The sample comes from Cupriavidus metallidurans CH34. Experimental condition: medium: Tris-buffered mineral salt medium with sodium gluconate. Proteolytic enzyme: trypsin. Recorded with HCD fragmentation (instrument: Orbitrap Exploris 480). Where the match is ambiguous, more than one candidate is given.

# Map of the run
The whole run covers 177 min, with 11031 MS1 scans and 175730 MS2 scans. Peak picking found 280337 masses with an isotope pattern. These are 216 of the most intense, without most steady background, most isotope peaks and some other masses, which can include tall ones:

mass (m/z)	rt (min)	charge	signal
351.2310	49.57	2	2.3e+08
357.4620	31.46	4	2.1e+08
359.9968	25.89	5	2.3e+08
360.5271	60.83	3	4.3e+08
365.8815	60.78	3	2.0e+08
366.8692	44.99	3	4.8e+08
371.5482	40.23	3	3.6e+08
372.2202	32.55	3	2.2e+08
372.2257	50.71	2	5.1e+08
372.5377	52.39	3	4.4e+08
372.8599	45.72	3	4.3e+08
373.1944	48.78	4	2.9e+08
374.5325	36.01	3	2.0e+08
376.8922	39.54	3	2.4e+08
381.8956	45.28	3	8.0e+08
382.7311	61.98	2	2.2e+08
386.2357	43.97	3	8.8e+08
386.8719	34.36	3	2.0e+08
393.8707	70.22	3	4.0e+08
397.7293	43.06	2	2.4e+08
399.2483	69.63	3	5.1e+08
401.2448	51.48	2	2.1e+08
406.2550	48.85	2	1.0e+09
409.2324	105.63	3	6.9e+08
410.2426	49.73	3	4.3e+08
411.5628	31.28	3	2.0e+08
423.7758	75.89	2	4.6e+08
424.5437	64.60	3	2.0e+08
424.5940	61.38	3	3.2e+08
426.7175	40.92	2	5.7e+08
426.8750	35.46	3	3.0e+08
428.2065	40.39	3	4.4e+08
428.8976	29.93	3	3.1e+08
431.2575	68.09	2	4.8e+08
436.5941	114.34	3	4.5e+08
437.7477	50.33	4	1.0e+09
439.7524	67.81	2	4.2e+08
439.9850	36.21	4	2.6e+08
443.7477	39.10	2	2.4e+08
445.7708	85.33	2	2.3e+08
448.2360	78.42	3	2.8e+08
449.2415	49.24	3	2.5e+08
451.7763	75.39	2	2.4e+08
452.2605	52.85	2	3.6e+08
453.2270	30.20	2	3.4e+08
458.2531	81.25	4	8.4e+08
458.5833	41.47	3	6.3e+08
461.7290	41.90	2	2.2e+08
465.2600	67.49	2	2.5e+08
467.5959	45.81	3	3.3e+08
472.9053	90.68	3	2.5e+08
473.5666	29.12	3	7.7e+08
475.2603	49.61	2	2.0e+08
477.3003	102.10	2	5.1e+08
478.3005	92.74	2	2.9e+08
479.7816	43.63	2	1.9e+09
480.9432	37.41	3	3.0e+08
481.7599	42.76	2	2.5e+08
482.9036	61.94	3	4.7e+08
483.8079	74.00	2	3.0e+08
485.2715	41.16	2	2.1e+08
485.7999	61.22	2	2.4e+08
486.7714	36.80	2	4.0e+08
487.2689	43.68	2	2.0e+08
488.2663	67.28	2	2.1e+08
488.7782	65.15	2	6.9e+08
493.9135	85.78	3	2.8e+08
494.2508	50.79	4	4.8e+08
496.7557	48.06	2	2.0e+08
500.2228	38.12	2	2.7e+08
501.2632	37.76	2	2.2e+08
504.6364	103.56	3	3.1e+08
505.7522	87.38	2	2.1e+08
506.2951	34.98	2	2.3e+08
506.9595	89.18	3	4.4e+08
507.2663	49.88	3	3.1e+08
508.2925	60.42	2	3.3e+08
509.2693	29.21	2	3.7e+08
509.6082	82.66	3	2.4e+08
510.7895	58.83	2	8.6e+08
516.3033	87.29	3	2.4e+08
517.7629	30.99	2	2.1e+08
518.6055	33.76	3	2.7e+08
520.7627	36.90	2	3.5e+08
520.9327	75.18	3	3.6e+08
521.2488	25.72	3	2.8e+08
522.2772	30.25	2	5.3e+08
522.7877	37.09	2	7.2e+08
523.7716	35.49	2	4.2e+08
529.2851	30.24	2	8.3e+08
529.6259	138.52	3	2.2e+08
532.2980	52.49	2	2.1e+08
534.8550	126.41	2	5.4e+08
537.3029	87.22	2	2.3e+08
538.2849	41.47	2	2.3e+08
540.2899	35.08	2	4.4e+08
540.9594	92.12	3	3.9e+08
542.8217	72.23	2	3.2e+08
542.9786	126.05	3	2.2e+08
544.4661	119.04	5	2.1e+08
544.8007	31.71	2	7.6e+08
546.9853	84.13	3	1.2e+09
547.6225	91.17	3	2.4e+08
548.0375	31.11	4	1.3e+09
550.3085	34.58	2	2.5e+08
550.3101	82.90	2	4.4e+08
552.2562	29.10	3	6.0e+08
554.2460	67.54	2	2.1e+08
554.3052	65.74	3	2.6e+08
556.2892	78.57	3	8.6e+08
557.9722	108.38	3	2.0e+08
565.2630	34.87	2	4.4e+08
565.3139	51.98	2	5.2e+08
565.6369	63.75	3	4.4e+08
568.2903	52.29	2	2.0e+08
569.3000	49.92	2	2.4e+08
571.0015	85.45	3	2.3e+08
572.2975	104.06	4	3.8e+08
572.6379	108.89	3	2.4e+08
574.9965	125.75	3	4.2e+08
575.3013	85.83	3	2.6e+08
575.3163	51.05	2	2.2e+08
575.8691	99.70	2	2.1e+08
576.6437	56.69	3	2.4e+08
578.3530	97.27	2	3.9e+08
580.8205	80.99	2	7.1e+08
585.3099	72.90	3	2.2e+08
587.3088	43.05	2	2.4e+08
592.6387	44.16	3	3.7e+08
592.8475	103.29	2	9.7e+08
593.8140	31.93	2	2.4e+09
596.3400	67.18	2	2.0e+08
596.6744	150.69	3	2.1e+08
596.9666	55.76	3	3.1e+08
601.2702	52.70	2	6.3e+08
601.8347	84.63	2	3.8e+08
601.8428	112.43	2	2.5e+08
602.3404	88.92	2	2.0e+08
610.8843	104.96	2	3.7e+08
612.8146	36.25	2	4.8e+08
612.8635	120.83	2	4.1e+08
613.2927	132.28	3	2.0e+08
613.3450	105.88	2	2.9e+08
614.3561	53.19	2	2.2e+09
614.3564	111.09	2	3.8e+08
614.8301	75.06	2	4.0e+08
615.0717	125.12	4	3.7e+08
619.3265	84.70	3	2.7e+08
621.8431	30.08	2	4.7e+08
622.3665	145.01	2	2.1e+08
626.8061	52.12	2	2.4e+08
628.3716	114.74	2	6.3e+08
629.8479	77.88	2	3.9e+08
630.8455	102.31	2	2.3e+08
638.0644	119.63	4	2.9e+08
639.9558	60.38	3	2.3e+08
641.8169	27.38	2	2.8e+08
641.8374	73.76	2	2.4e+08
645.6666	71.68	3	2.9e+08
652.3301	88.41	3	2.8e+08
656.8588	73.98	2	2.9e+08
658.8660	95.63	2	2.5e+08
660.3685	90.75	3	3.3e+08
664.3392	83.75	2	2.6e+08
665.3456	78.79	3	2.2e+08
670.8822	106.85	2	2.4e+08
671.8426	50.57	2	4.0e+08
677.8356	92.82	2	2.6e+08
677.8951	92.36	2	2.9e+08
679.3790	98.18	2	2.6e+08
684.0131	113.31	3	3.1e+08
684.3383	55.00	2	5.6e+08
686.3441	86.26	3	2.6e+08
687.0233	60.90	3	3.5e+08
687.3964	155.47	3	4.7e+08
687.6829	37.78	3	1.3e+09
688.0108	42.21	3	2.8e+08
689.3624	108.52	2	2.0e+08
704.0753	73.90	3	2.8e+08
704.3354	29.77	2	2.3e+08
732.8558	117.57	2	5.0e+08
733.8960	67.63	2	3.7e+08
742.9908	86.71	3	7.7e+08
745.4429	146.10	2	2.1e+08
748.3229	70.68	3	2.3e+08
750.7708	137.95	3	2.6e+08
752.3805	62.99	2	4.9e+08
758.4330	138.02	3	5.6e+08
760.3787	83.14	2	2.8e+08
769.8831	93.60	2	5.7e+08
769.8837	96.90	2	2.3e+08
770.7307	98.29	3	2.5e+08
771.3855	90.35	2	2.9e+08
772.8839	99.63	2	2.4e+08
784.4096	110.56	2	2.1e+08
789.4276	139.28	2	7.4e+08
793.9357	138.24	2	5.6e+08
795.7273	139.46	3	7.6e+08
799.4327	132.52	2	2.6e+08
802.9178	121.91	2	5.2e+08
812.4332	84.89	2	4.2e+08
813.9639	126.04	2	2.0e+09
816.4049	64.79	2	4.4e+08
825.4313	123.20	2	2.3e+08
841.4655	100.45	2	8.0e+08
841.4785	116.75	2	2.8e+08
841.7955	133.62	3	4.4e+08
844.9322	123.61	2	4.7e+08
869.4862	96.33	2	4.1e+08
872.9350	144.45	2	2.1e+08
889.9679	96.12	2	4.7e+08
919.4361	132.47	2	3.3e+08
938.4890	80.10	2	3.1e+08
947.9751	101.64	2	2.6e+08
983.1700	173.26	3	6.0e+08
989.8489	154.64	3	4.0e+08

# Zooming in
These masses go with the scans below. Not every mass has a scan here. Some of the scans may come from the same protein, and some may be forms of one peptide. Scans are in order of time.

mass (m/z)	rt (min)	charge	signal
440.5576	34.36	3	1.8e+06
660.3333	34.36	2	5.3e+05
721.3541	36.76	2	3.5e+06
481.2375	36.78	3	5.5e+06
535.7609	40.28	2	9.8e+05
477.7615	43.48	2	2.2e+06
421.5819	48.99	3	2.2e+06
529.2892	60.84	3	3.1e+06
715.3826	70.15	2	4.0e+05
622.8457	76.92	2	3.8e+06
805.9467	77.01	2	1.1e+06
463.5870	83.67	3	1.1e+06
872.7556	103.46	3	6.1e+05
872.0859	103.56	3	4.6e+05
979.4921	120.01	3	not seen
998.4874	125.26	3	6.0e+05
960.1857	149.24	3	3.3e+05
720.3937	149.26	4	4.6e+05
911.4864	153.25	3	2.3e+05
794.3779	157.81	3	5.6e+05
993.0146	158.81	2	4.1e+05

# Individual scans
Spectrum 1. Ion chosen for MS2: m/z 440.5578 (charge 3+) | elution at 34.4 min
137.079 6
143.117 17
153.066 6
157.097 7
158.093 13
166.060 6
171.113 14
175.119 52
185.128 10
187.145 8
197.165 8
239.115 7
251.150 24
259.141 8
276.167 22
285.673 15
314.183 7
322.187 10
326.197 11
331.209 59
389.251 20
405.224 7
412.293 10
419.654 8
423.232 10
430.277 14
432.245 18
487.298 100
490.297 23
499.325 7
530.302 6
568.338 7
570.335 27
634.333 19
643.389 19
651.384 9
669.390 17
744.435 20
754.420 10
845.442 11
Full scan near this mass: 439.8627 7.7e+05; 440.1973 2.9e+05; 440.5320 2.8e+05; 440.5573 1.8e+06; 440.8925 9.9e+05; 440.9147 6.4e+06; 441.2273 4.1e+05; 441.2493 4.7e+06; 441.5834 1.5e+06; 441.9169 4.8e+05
Sequence: LHATYDETITR (prob. 0.99)
Source protein: Amidohydrolase 3 domain-containing protein (Rmet_5313, Q1LCF4)
Ions assigned: 175.119: y1, 251.150: b2, 490.297: y4, 276.167: y2, 389.251: y3, 158.093: y1-17, 322.187: b3, 423.232: b4, 259.141: y2-17, 405.224: b4-18

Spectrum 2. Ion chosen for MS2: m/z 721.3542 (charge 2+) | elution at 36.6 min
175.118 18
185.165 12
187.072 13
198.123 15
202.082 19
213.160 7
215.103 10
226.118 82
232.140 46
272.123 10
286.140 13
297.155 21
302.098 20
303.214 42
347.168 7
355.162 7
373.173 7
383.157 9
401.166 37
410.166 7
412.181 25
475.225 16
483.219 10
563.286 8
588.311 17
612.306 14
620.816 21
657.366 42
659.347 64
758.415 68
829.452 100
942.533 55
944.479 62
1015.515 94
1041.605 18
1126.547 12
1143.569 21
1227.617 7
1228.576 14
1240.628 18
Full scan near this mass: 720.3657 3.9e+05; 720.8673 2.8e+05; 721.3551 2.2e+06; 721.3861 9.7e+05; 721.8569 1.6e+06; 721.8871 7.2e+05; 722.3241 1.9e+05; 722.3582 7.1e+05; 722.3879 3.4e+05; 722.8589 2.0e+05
Sequence: SNPQADAVAIQDGR (prob. 0.99)
Source protein: Amidohydrolase 3 domain-containing protein (Rmet_5313, Q1LCF4)
Ions assigned: 829.452: y8, 1015.515: y10, 226.118: int(PQ), 758.415: y7, 659.347: y6, 944.479: y9, 232.140: y2, 412.181: int(PQAD), 297.155: int(PQA), 620.816: y12^2, 1143.569: y11, 202.082: b2, 175.118: y1, 1240.628: y12, 588.311: y5, 475.225: y4, 198.123: int(PQ-28), 612.306: y12-17^2, 286.140: int(DAV), 187.072: int(AD), 1126.547: y11-17, 483.219: int(PQADA), 563.286: y11-18^2, 347.168: y3, 410.166: b4-17

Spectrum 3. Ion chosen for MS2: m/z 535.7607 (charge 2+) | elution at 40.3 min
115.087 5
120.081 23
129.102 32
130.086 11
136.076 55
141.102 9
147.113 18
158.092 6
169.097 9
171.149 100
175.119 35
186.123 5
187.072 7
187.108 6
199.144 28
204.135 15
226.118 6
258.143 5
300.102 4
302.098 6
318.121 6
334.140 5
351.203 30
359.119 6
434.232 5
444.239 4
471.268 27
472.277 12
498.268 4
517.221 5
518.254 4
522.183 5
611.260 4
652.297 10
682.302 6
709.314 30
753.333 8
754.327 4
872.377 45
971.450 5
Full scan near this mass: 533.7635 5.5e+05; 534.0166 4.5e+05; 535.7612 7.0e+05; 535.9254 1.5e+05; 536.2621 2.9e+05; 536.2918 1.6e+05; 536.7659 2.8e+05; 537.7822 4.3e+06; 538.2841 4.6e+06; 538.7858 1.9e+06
Sequence: VVYGDGEFGK (prob. 0.99)
Source protein: Amidohydrolase 3 domain-containing protein (Rmet_5313, Q1LCF4)
Ions assigned: 171.149: a2, 136.076: Imm-Y, 872.377: y8, 129.102: y1-18, 351.203: y3, 709.314: y7, 199.144: b2, 120.081: Imm-F, 147.113: y1, 204.135: y2, 130.086: y1-17, 652.297: y6, 187.072: int(GE), 302.098: int(DGE), 187.108: y2-17, 359.119: int(GDGE), 971.450: y9, 186.123: y2-18, 334.140: int(GEF)

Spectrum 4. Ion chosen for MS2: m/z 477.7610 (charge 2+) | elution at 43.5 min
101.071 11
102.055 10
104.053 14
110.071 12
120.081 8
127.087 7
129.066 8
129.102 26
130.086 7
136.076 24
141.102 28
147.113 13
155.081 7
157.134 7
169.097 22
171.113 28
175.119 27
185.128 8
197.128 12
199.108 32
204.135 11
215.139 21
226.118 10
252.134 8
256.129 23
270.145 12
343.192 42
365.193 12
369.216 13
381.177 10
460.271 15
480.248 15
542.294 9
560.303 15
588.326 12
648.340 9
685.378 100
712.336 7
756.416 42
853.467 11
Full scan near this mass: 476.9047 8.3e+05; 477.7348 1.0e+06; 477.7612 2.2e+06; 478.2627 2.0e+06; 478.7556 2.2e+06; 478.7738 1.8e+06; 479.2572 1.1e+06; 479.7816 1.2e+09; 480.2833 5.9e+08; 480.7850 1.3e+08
Sequence: TPAPQWVR (prob. 0.99)
Source protein: Amidohydrolase 3 domain-containing protein (Rmet_5313, Q1LCF4)
Ions assigned: 685.378: y5, 756.416: y6, 343.192: y5^2, 199.108: b2, 171.113: a2, 141.102: int(PA-28), 175.119: y1, 169.097: int(PA), 460.271: y3, 588.326: y4, 270.145: b3, 853.467: y7, 101.071: Imm-Q, 226.118: int(PQ), 252.134: b3-18

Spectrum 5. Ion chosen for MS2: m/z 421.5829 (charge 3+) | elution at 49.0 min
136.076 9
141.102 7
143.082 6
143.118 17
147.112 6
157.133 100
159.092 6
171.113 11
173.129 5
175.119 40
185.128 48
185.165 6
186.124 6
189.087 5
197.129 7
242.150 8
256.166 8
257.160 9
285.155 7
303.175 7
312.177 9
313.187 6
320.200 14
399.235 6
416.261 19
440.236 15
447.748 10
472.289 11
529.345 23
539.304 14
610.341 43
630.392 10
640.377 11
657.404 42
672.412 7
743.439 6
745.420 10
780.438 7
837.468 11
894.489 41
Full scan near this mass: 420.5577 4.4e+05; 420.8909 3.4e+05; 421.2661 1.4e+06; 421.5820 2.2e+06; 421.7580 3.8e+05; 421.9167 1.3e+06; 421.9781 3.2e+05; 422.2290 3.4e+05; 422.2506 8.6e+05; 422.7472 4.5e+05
Sequence: IAALGGGIAVQHR (prob. 0.99)
Source protein: Amidohydrolase 3 domain-containing protein (Rmet_5313, Q1LCF4)
Ions assigned: 157.133: a2, 185.128: b2, 610.341: y5, 894.489: y9, 175.119: y1, 143.118: int(LG-28), 440.236: y3, 539.304: y4, 171.113: int(LG), 837.468: y8, 447.748: y9^2, 312.177: y2, 256.166: b3, 242.150: int(ALG), 285.155: int(LGGG), 313.187: int(AALG), 143.082: int(AA)

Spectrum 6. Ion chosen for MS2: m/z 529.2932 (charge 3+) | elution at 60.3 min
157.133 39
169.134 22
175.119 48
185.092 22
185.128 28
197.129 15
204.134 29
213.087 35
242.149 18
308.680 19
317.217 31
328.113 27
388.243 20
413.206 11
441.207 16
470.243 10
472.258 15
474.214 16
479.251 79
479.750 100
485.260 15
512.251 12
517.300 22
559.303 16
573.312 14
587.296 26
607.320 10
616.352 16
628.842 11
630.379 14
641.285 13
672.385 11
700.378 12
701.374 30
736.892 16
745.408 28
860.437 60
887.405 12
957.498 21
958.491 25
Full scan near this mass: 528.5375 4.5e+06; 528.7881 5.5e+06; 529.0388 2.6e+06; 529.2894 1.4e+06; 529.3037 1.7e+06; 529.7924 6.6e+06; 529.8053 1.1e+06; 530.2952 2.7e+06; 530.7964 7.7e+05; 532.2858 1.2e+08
Sequence: LAGAQTTVIDLN(deam)GRR (prob. 0.95)
Source protein: Amidohydrolase 3 domain-containing protein (Rmet_5313, Q1LCF4)
Ions assigned: 175.119: y1, 157.133: a2, 701.374: y13^2, 185.128: b2, 388.243: y3, 308.680: y5^2, 242.149: b3, 736.892: y14^2, 616.352: y5, 485.260: y4-18, 573.312: y10^2

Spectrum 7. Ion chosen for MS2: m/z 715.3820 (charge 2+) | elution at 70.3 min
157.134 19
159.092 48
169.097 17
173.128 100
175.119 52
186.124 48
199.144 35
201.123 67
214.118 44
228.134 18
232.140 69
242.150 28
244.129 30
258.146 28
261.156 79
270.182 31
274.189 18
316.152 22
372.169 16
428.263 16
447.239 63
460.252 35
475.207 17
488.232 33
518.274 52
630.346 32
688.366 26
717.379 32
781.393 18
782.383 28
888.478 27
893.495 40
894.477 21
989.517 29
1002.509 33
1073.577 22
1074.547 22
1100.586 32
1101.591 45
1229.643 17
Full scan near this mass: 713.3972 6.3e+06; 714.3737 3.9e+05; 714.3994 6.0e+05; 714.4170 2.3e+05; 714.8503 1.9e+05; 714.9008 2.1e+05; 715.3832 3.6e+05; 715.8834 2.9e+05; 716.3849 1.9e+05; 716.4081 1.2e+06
Compared with scan 6, the neutral mass is about 156.11 Da lighter. Shared peaks include that scan's b3 and y1. Moved by the same mass: that scan's y3 to 232.140 (y2 here), y5 to 460.252 (y4 here).
Sequence: LAGAQTTVIDLN(deam)GR (prob. 0.90)
Source protein: Amidohydrolase 3 domain-containing protein (Rmet_5313, Q1LCF4)
Ions assigned: 232.140: y2, 175.119: y1, 460.252: y4, 989.517: y9, 242.150: b3, 888.478: y8, 688.366: y6, 157.134: a2

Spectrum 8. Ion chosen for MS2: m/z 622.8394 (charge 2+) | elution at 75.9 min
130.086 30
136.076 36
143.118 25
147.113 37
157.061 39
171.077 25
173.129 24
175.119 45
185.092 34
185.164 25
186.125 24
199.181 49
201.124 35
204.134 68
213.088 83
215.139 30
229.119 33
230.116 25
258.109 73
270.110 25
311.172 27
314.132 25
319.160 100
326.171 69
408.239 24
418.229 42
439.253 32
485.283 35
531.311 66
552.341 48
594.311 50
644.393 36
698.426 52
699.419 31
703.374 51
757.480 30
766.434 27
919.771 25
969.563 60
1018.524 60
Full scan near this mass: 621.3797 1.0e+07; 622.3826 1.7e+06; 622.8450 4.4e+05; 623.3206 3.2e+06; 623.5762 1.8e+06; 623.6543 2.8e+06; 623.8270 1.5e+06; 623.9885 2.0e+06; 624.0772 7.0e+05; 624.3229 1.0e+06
Sequence: SSTPDLILVN(deam)GK (prob. 0.99)
Source protein: Amidohydrolase 3 domain-containing protein (Rmet_5313, Q1LCF4)
Ions assigned: 319.160: y3, 258.109: b3-18, 326.171: int(PDL), 204.134: y2, 531.311: y5, 969.563: y9, 552.341: int(PDLIL), 418.229: y4, 157.061: b2-18, 147.113: y1, 644.393: y6, 485.283: y9^2, 439.253: int(PDLI), 130.086: y1-17, 757.480: y7, 314.132: int(TPD), 186.125: y2-18

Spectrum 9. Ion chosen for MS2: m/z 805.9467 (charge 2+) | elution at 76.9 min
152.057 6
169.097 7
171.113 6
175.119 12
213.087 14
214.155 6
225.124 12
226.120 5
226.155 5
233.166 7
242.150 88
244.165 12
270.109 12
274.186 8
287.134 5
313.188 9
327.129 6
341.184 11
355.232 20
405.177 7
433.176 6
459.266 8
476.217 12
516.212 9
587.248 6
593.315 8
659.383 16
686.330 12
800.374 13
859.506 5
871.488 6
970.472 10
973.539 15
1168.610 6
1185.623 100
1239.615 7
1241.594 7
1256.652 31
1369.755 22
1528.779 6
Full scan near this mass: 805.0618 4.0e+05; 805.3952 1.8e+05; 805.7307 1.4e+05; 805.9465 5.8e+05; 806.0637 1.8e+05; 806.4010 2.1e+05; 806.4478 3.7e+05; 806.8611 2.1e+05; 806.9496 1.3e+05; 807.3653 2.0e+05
Sequence: no confident match

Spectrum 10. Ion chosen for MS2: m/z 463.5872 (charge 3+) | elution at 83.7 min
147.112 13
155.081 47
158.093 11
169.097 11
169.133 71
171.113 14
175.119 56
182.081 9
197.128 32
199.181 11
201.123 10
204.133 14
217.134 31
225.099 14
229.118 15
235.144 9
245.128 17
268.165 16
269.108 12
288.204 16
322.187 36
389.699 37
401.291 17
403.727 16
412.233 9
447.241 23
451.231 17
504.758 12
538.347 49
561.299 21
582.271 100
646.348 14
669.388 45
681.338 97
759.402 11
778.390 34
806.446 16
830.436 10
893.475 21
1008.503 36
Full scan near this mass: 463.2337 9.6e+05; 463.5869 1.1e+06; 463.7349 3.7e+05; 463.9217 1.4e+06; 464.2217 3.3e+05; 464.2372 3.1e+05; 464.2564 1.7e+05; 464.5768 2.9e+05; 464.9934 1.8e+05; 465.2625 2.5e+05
Sequence: PGLIDSHMHIIR (prob. 0.99)
Source protein: Amidohydrolase 3 domain-containing protein (Rmet_5313, Q1LCF4)
Ions assigned: 175.119: y1, 538.347: y4, 155.081: b2, 669.388: y5, 1008.503: y8, 447.241: y7^2, 893.475: y7, 561.299: y9^2, 401.291: y3, 403.727: y6^2, 268.165: b3, 806.446: y6, 288.204: y2, 646.348: y11^2, 504.758: y8^2, 158.093: y1-17, 412.233: y10^3

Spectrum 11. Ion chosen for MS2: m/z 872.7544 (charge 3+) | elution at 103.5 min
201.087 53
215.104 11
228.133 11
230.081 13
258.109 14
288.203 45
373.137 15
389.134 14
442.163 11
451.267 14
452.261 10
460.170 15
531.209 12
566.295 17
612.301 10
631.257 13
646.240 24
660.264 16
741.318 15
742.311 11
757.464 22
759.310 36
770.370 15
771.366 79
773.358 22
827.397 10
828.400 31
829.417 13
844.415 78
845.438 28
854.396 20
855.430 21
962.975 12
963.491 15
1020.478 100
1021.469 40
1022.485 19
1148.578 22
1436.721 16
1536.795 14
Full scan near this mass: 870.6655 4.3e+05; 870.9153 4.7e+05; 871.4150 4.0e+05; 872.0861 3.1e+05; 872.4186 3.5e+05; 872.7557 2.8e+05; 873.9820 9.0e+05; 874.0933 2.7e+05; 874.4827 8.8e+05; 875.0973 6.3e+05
Sequence: AELNDFTTWTSTVKPGQGDDLYR isolated at M+2 (prob. 0.90)
Source protein: Amidohydrolase 3 domain-containing protein (Rmet_5313, Q1LCF4)
Ions assigned: 1020.478: y9, 201.087: b2, 773.358: b7-18, 1148.578: y10, 566.295: y4, 451.267: y3, 962.975: y17^2

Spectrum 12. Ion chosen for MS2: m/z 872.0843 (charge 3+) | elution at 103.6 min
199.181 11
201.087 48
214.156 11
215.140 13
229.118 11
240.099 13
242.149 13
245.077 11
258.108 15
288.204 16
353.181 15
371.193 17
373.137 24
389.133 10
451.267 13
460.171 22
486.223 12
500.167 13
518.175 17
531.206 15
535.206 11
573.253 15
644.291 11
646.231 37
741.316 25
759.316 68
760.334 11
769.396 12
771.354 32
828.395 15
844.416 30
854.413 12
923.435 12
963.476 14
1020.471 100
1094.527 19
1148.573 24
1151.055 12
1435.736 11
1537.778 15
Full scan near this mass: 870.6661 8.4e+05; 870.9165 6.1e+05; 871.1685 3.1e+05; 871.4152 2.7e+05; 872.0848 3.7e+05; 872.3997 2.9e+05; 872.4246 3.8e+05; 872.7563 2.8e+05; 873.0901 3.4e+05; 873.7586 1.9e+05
Sequence: AELNDFTTWTSTVKPGQGDDLYR (prob. 0.90)
Source protein: Amidohydrolase 3 domain-containing protein (Rmet_5313, Q1LCF4)
Ions assigned: 1020.471: y9, 201.087: b2, 1148.573: y10, 451.267: y3, 923.435: y8, 1151.055: y20^2, 1435.736: y13

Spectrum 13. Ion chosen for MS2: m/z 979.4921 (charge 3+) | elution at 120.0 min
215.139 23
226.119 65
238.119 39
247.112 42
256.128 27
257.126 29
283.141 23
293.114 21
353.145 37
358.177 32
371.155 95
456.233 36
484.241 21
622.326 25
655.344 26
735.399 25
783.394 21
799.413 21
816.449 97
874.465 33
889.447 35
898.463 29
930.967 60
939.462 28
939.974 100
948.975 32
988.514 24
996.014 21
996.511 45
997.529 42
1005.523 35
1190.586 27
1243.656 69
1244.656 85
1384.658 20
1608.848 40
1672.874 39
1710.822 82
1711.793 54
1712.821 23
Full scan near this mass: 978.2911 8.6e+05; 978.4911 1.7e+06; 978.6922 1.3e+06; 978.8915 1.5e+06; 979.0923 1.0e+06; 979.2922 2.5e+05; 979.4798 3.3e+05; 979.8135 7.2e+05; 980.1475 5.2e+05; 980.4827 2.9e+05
Sequence: no confident match

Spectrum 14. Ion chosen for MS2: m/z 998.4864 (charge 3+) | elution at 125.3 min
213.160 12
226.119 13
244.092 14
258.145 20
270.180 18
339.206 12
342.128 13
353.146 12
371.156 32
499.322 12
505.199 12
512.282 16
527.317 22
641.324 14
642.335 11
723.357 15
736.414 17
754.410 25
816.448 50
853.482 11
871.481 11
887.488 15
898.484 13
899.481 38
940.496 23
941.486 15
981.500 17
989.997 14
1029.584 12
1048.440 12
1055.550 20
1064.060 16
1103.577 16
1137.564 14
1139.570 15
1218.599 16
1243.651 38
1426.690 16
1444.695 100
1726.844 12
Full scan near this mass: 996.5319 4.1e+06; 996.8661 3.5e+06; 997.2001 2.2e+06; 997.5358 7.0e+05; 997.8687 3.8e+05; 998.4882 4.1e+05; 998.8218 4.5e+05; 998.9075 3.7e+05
Sequence: LGVTGVIDAGGGFQNYPEDYSVIEDLHK (prob. 0.90)
Source protein: Amidohydrolase 3 domain-containing protein (Rmet_5313, Q1LCF4)
Ions assigned: 1444.695: y12, 754.410: y6, 527.317: b6, 258.145: int(GVT), 270.180: b3, 1218.599: y10, 1426.690: y12-18, 512.282: y4, 1103.577: y9, 244.092: int(DAG), 641.324: y5, 342.128: int(PED), 499.322: a6, 853.482: y7

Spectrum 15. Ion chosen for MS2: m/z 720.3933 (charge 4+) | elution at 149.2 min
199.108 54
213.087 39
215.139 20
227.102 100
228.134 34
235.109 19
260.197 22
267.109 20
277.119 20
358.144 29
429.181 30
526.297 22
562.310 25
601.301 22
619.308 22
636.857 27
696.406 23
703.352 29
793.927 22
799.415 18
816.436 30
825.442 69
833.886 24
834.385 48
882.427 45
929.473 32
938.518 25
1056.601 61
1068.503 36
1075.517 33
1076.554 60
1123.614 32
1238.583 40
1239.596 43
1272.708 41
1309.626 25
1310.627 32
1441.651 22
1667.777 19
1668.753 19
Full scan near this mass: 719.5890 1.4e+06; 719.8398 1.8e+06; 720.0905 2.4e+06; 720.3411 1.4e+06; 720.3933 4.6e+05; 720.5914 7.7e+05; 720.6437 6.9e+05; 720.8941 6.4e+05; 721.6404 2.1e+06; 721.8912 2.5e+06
Sequence: RLPTIDELNAVAPDTPVFILHLYDR (prob. 0.90)
Source protein: Amidohydrolase 3 domain-containing protein (Rmet_5313, Q1LCF4)
Ions assigned: 825.442: b7, 1272.708: y10, 1123.614: b10, 816.436: y6, 703.352: y5, 636.857: y10^2, 938.518: b8, 562.310: b10^2, 696.406: b6, 799.415: y6-17

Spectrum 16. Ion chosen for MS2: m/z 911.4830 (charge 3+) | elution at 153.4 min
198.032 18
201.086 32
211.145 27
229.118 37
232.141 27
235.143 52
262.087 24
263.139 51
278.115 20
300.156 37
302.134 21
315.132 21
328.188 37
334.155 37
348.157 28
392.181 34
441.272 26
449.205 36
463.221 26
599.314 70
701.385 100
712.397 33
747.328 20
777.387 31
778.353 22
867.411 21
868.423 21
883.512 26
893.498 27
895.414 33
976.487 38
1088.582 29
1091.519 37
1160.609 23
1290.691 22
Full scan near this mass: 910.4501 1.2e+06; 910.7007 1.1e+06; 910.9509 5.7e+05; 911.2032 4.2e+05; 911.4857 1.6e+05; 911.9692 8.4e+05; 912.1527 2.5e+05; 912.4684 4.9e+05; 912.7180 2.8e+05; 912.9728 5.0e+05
Sequence: no reliable match

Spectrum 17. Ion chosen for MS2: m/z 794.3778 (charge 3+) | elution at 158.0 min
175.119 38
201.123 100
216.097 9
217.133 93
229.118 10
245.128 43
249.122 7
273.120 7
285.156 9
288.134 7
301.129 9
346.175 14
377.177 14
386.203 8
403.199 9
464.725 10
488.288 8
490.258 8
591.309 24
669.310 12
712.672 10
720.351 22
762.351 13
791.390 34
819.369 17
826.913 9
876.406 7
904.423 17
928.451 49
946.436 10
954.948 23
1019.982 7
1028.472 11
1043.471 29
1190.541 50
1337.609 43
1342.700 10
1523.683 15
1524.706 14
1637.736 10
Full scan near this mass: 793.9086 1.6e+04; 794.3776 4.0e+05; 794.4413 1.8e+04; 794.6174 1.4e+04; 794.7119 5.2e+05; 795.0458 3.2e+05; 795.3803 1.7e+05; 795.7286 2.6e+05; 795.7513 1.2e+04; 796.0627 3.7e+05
Sequence: DIPFTGLNWFFDHAETISDR (prob. 0.99)
Source protein: Amidohydrolase 3 domain-containing protein (Rmet_5313, Q1LCF4)
Ions assigned: 201.123: a2, 217.133: int(PF-28), 1190.541: y10, 928.451: y8, 1337.609: y11, 245.128: int(PF), 175.119: y1, 791.390: y7, 1043.471: y9, 591.309: y5, 954.948: y16^2, 720.351: y6, 819.369: y13^2, 904.423: y15^2, 1523.683: y12, 346.175: int(PFT), 377.177: y3, 762.351: y12^2, 669.310: y11^2, 1028.472: y17^2, 464.725: y8^2, 946.436: b16^2, 1637.736: y13, 229.118: b2, 301.129: int(NW), 285.156: int(GLN), 403.199: int(PFTG), 490.258: y4, 386.203: int(TGLN), 273.120: y2-17, 249.122: int(FT)

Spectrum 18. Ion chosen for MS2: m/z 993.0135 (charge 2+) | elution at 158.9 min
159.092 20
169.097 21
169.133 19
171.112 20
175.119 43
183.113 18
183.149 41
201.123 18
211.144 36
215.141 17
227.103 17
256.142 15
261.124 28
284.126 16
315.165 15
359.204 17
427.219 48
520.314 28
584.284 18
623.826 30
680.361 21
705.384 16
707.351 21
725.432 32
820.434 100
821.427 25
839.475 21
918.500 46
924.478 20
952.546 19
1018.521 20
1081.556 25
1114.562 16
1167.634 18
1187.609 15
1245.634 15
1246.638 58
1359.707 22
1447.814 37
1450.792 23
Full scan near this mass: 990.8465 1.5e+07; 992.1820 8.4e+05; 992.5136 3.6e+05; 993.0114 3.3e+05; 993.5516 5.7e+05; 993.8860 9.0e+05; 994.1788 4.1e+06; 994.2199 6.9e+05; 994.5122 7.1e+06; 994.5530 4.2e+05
Sequence: VASYNPWVSLYWLTTGK (prob. 0.45)
Source protein: Amidohydrolase 3 domain-containing protein (Rmet_5313, Q1LCF4), if the peptide is right
Ions assigned: 1450.792: y12, 171.112: b2, 159.092: Imm-W, 1167.634: y10, 705.384: y6

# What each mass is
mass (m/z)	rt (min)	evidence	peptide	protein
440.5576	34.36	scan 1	LHATYDETITR	Amidohydrolase 3 domain-containing protein (Q1LCF4)
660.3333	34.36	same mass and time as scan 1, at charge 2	LHATYDETITR	Amidohydrolase 3 domain-containing protein (Q1LCF4)
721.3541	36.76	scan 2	SNPQADAVAIQDGR	Amidohydrolase 3 domain-containing protein (Q1LCF4)
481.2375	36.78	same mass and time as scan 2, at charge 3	SNPQADAVAIQDGR	Amidohydrolase 3 domain-containing protein (Q1LCF4)
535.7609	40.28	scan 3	VVYGDGEFGK	Amidohydrolase 3 domain-containing protein (Q1LCF4)
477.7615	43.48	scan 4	TPAPQWVR	Amidohydrolase 3 domain-containing protein (Q1LCF4)
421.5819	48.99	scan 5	IAALGGGIAVQHR	Amidohydrolase 3 domain-containing protein (Q1LCF4)
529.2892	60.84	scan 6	LAGAQTTVIDLN(deam)GRR	Amidohydrolase 3 domain-containing protein (Q1LCF4)
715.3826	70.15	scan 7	LAGAQTTVIDLN(deam)GR	Amidohydrolase 3 domain-containing protein (Q1LCF4)
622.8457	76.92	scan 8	SSTPDLILVN(deam)GK	Amidohydrolase 3 domain-containing protein (Q1LCF4)
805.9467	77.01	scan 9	unlabelled	-
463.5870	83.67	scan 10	PGLIDSHMHIIR	Amidohydrolase 3 domain-containing protein (Q1LCF4)
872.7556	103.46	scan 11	AELNDFTTWTSTVKPGQGDDLYR isolated at M+2	Amidohydrolase 3 domain-containing protein (Q1LCF4)
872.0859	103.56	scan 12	AELNDFTTWTSTVKPGQGDDLYR	Amidohydrolase 3 domain-containing protein (Q1LCF4)
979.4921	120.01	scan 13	unlabelled	-
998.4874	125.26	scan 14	LGVTGVIDAGGGFQNYPEDYSVIEDLHK	Amidohydrolase 3 domain-containing protein (Q1LCF4)
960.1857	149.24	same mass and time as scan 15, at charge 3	RLPTIDELNAVAPDTPVFILHLYDR	Amidohydrolase 3 domain-containing protein (Q1LCF4)
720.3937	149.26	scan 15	RLPTIDELNAVAPDTPVFILHLYDR	Amidohydrolase 3 domain-containing protein (Q1LCF4)
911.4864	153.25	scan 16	unlabelled	-
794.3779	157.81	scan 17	DIPFTGLNWFFDHAETISDR	Amidohydrolase 3 domain-containing protein (Q1LCF4)
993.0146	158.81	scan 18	VASYNPWVSLYWLTTGK (only a guess)	Amidohydrolase 3 domain-containing protein (Q1LCF4), if the peptide is right

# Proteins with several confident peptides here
- Scans 1, 2, 3, 4, 5, 6, 7, 8, 10, 11, 12, 14, 15 and 17: 13 peptides of Amidohydrolase 3 domain-containing protein (Rmet_5313, Q1LCF4). These scans cover residues 2-13, 20-33, 46-60, 63-74, 105-112, 126-150, 225-252, 271-293, 342-352, 363-382, 387-399 and 534-543 of its 621 residues. Scan 18 may belong here too.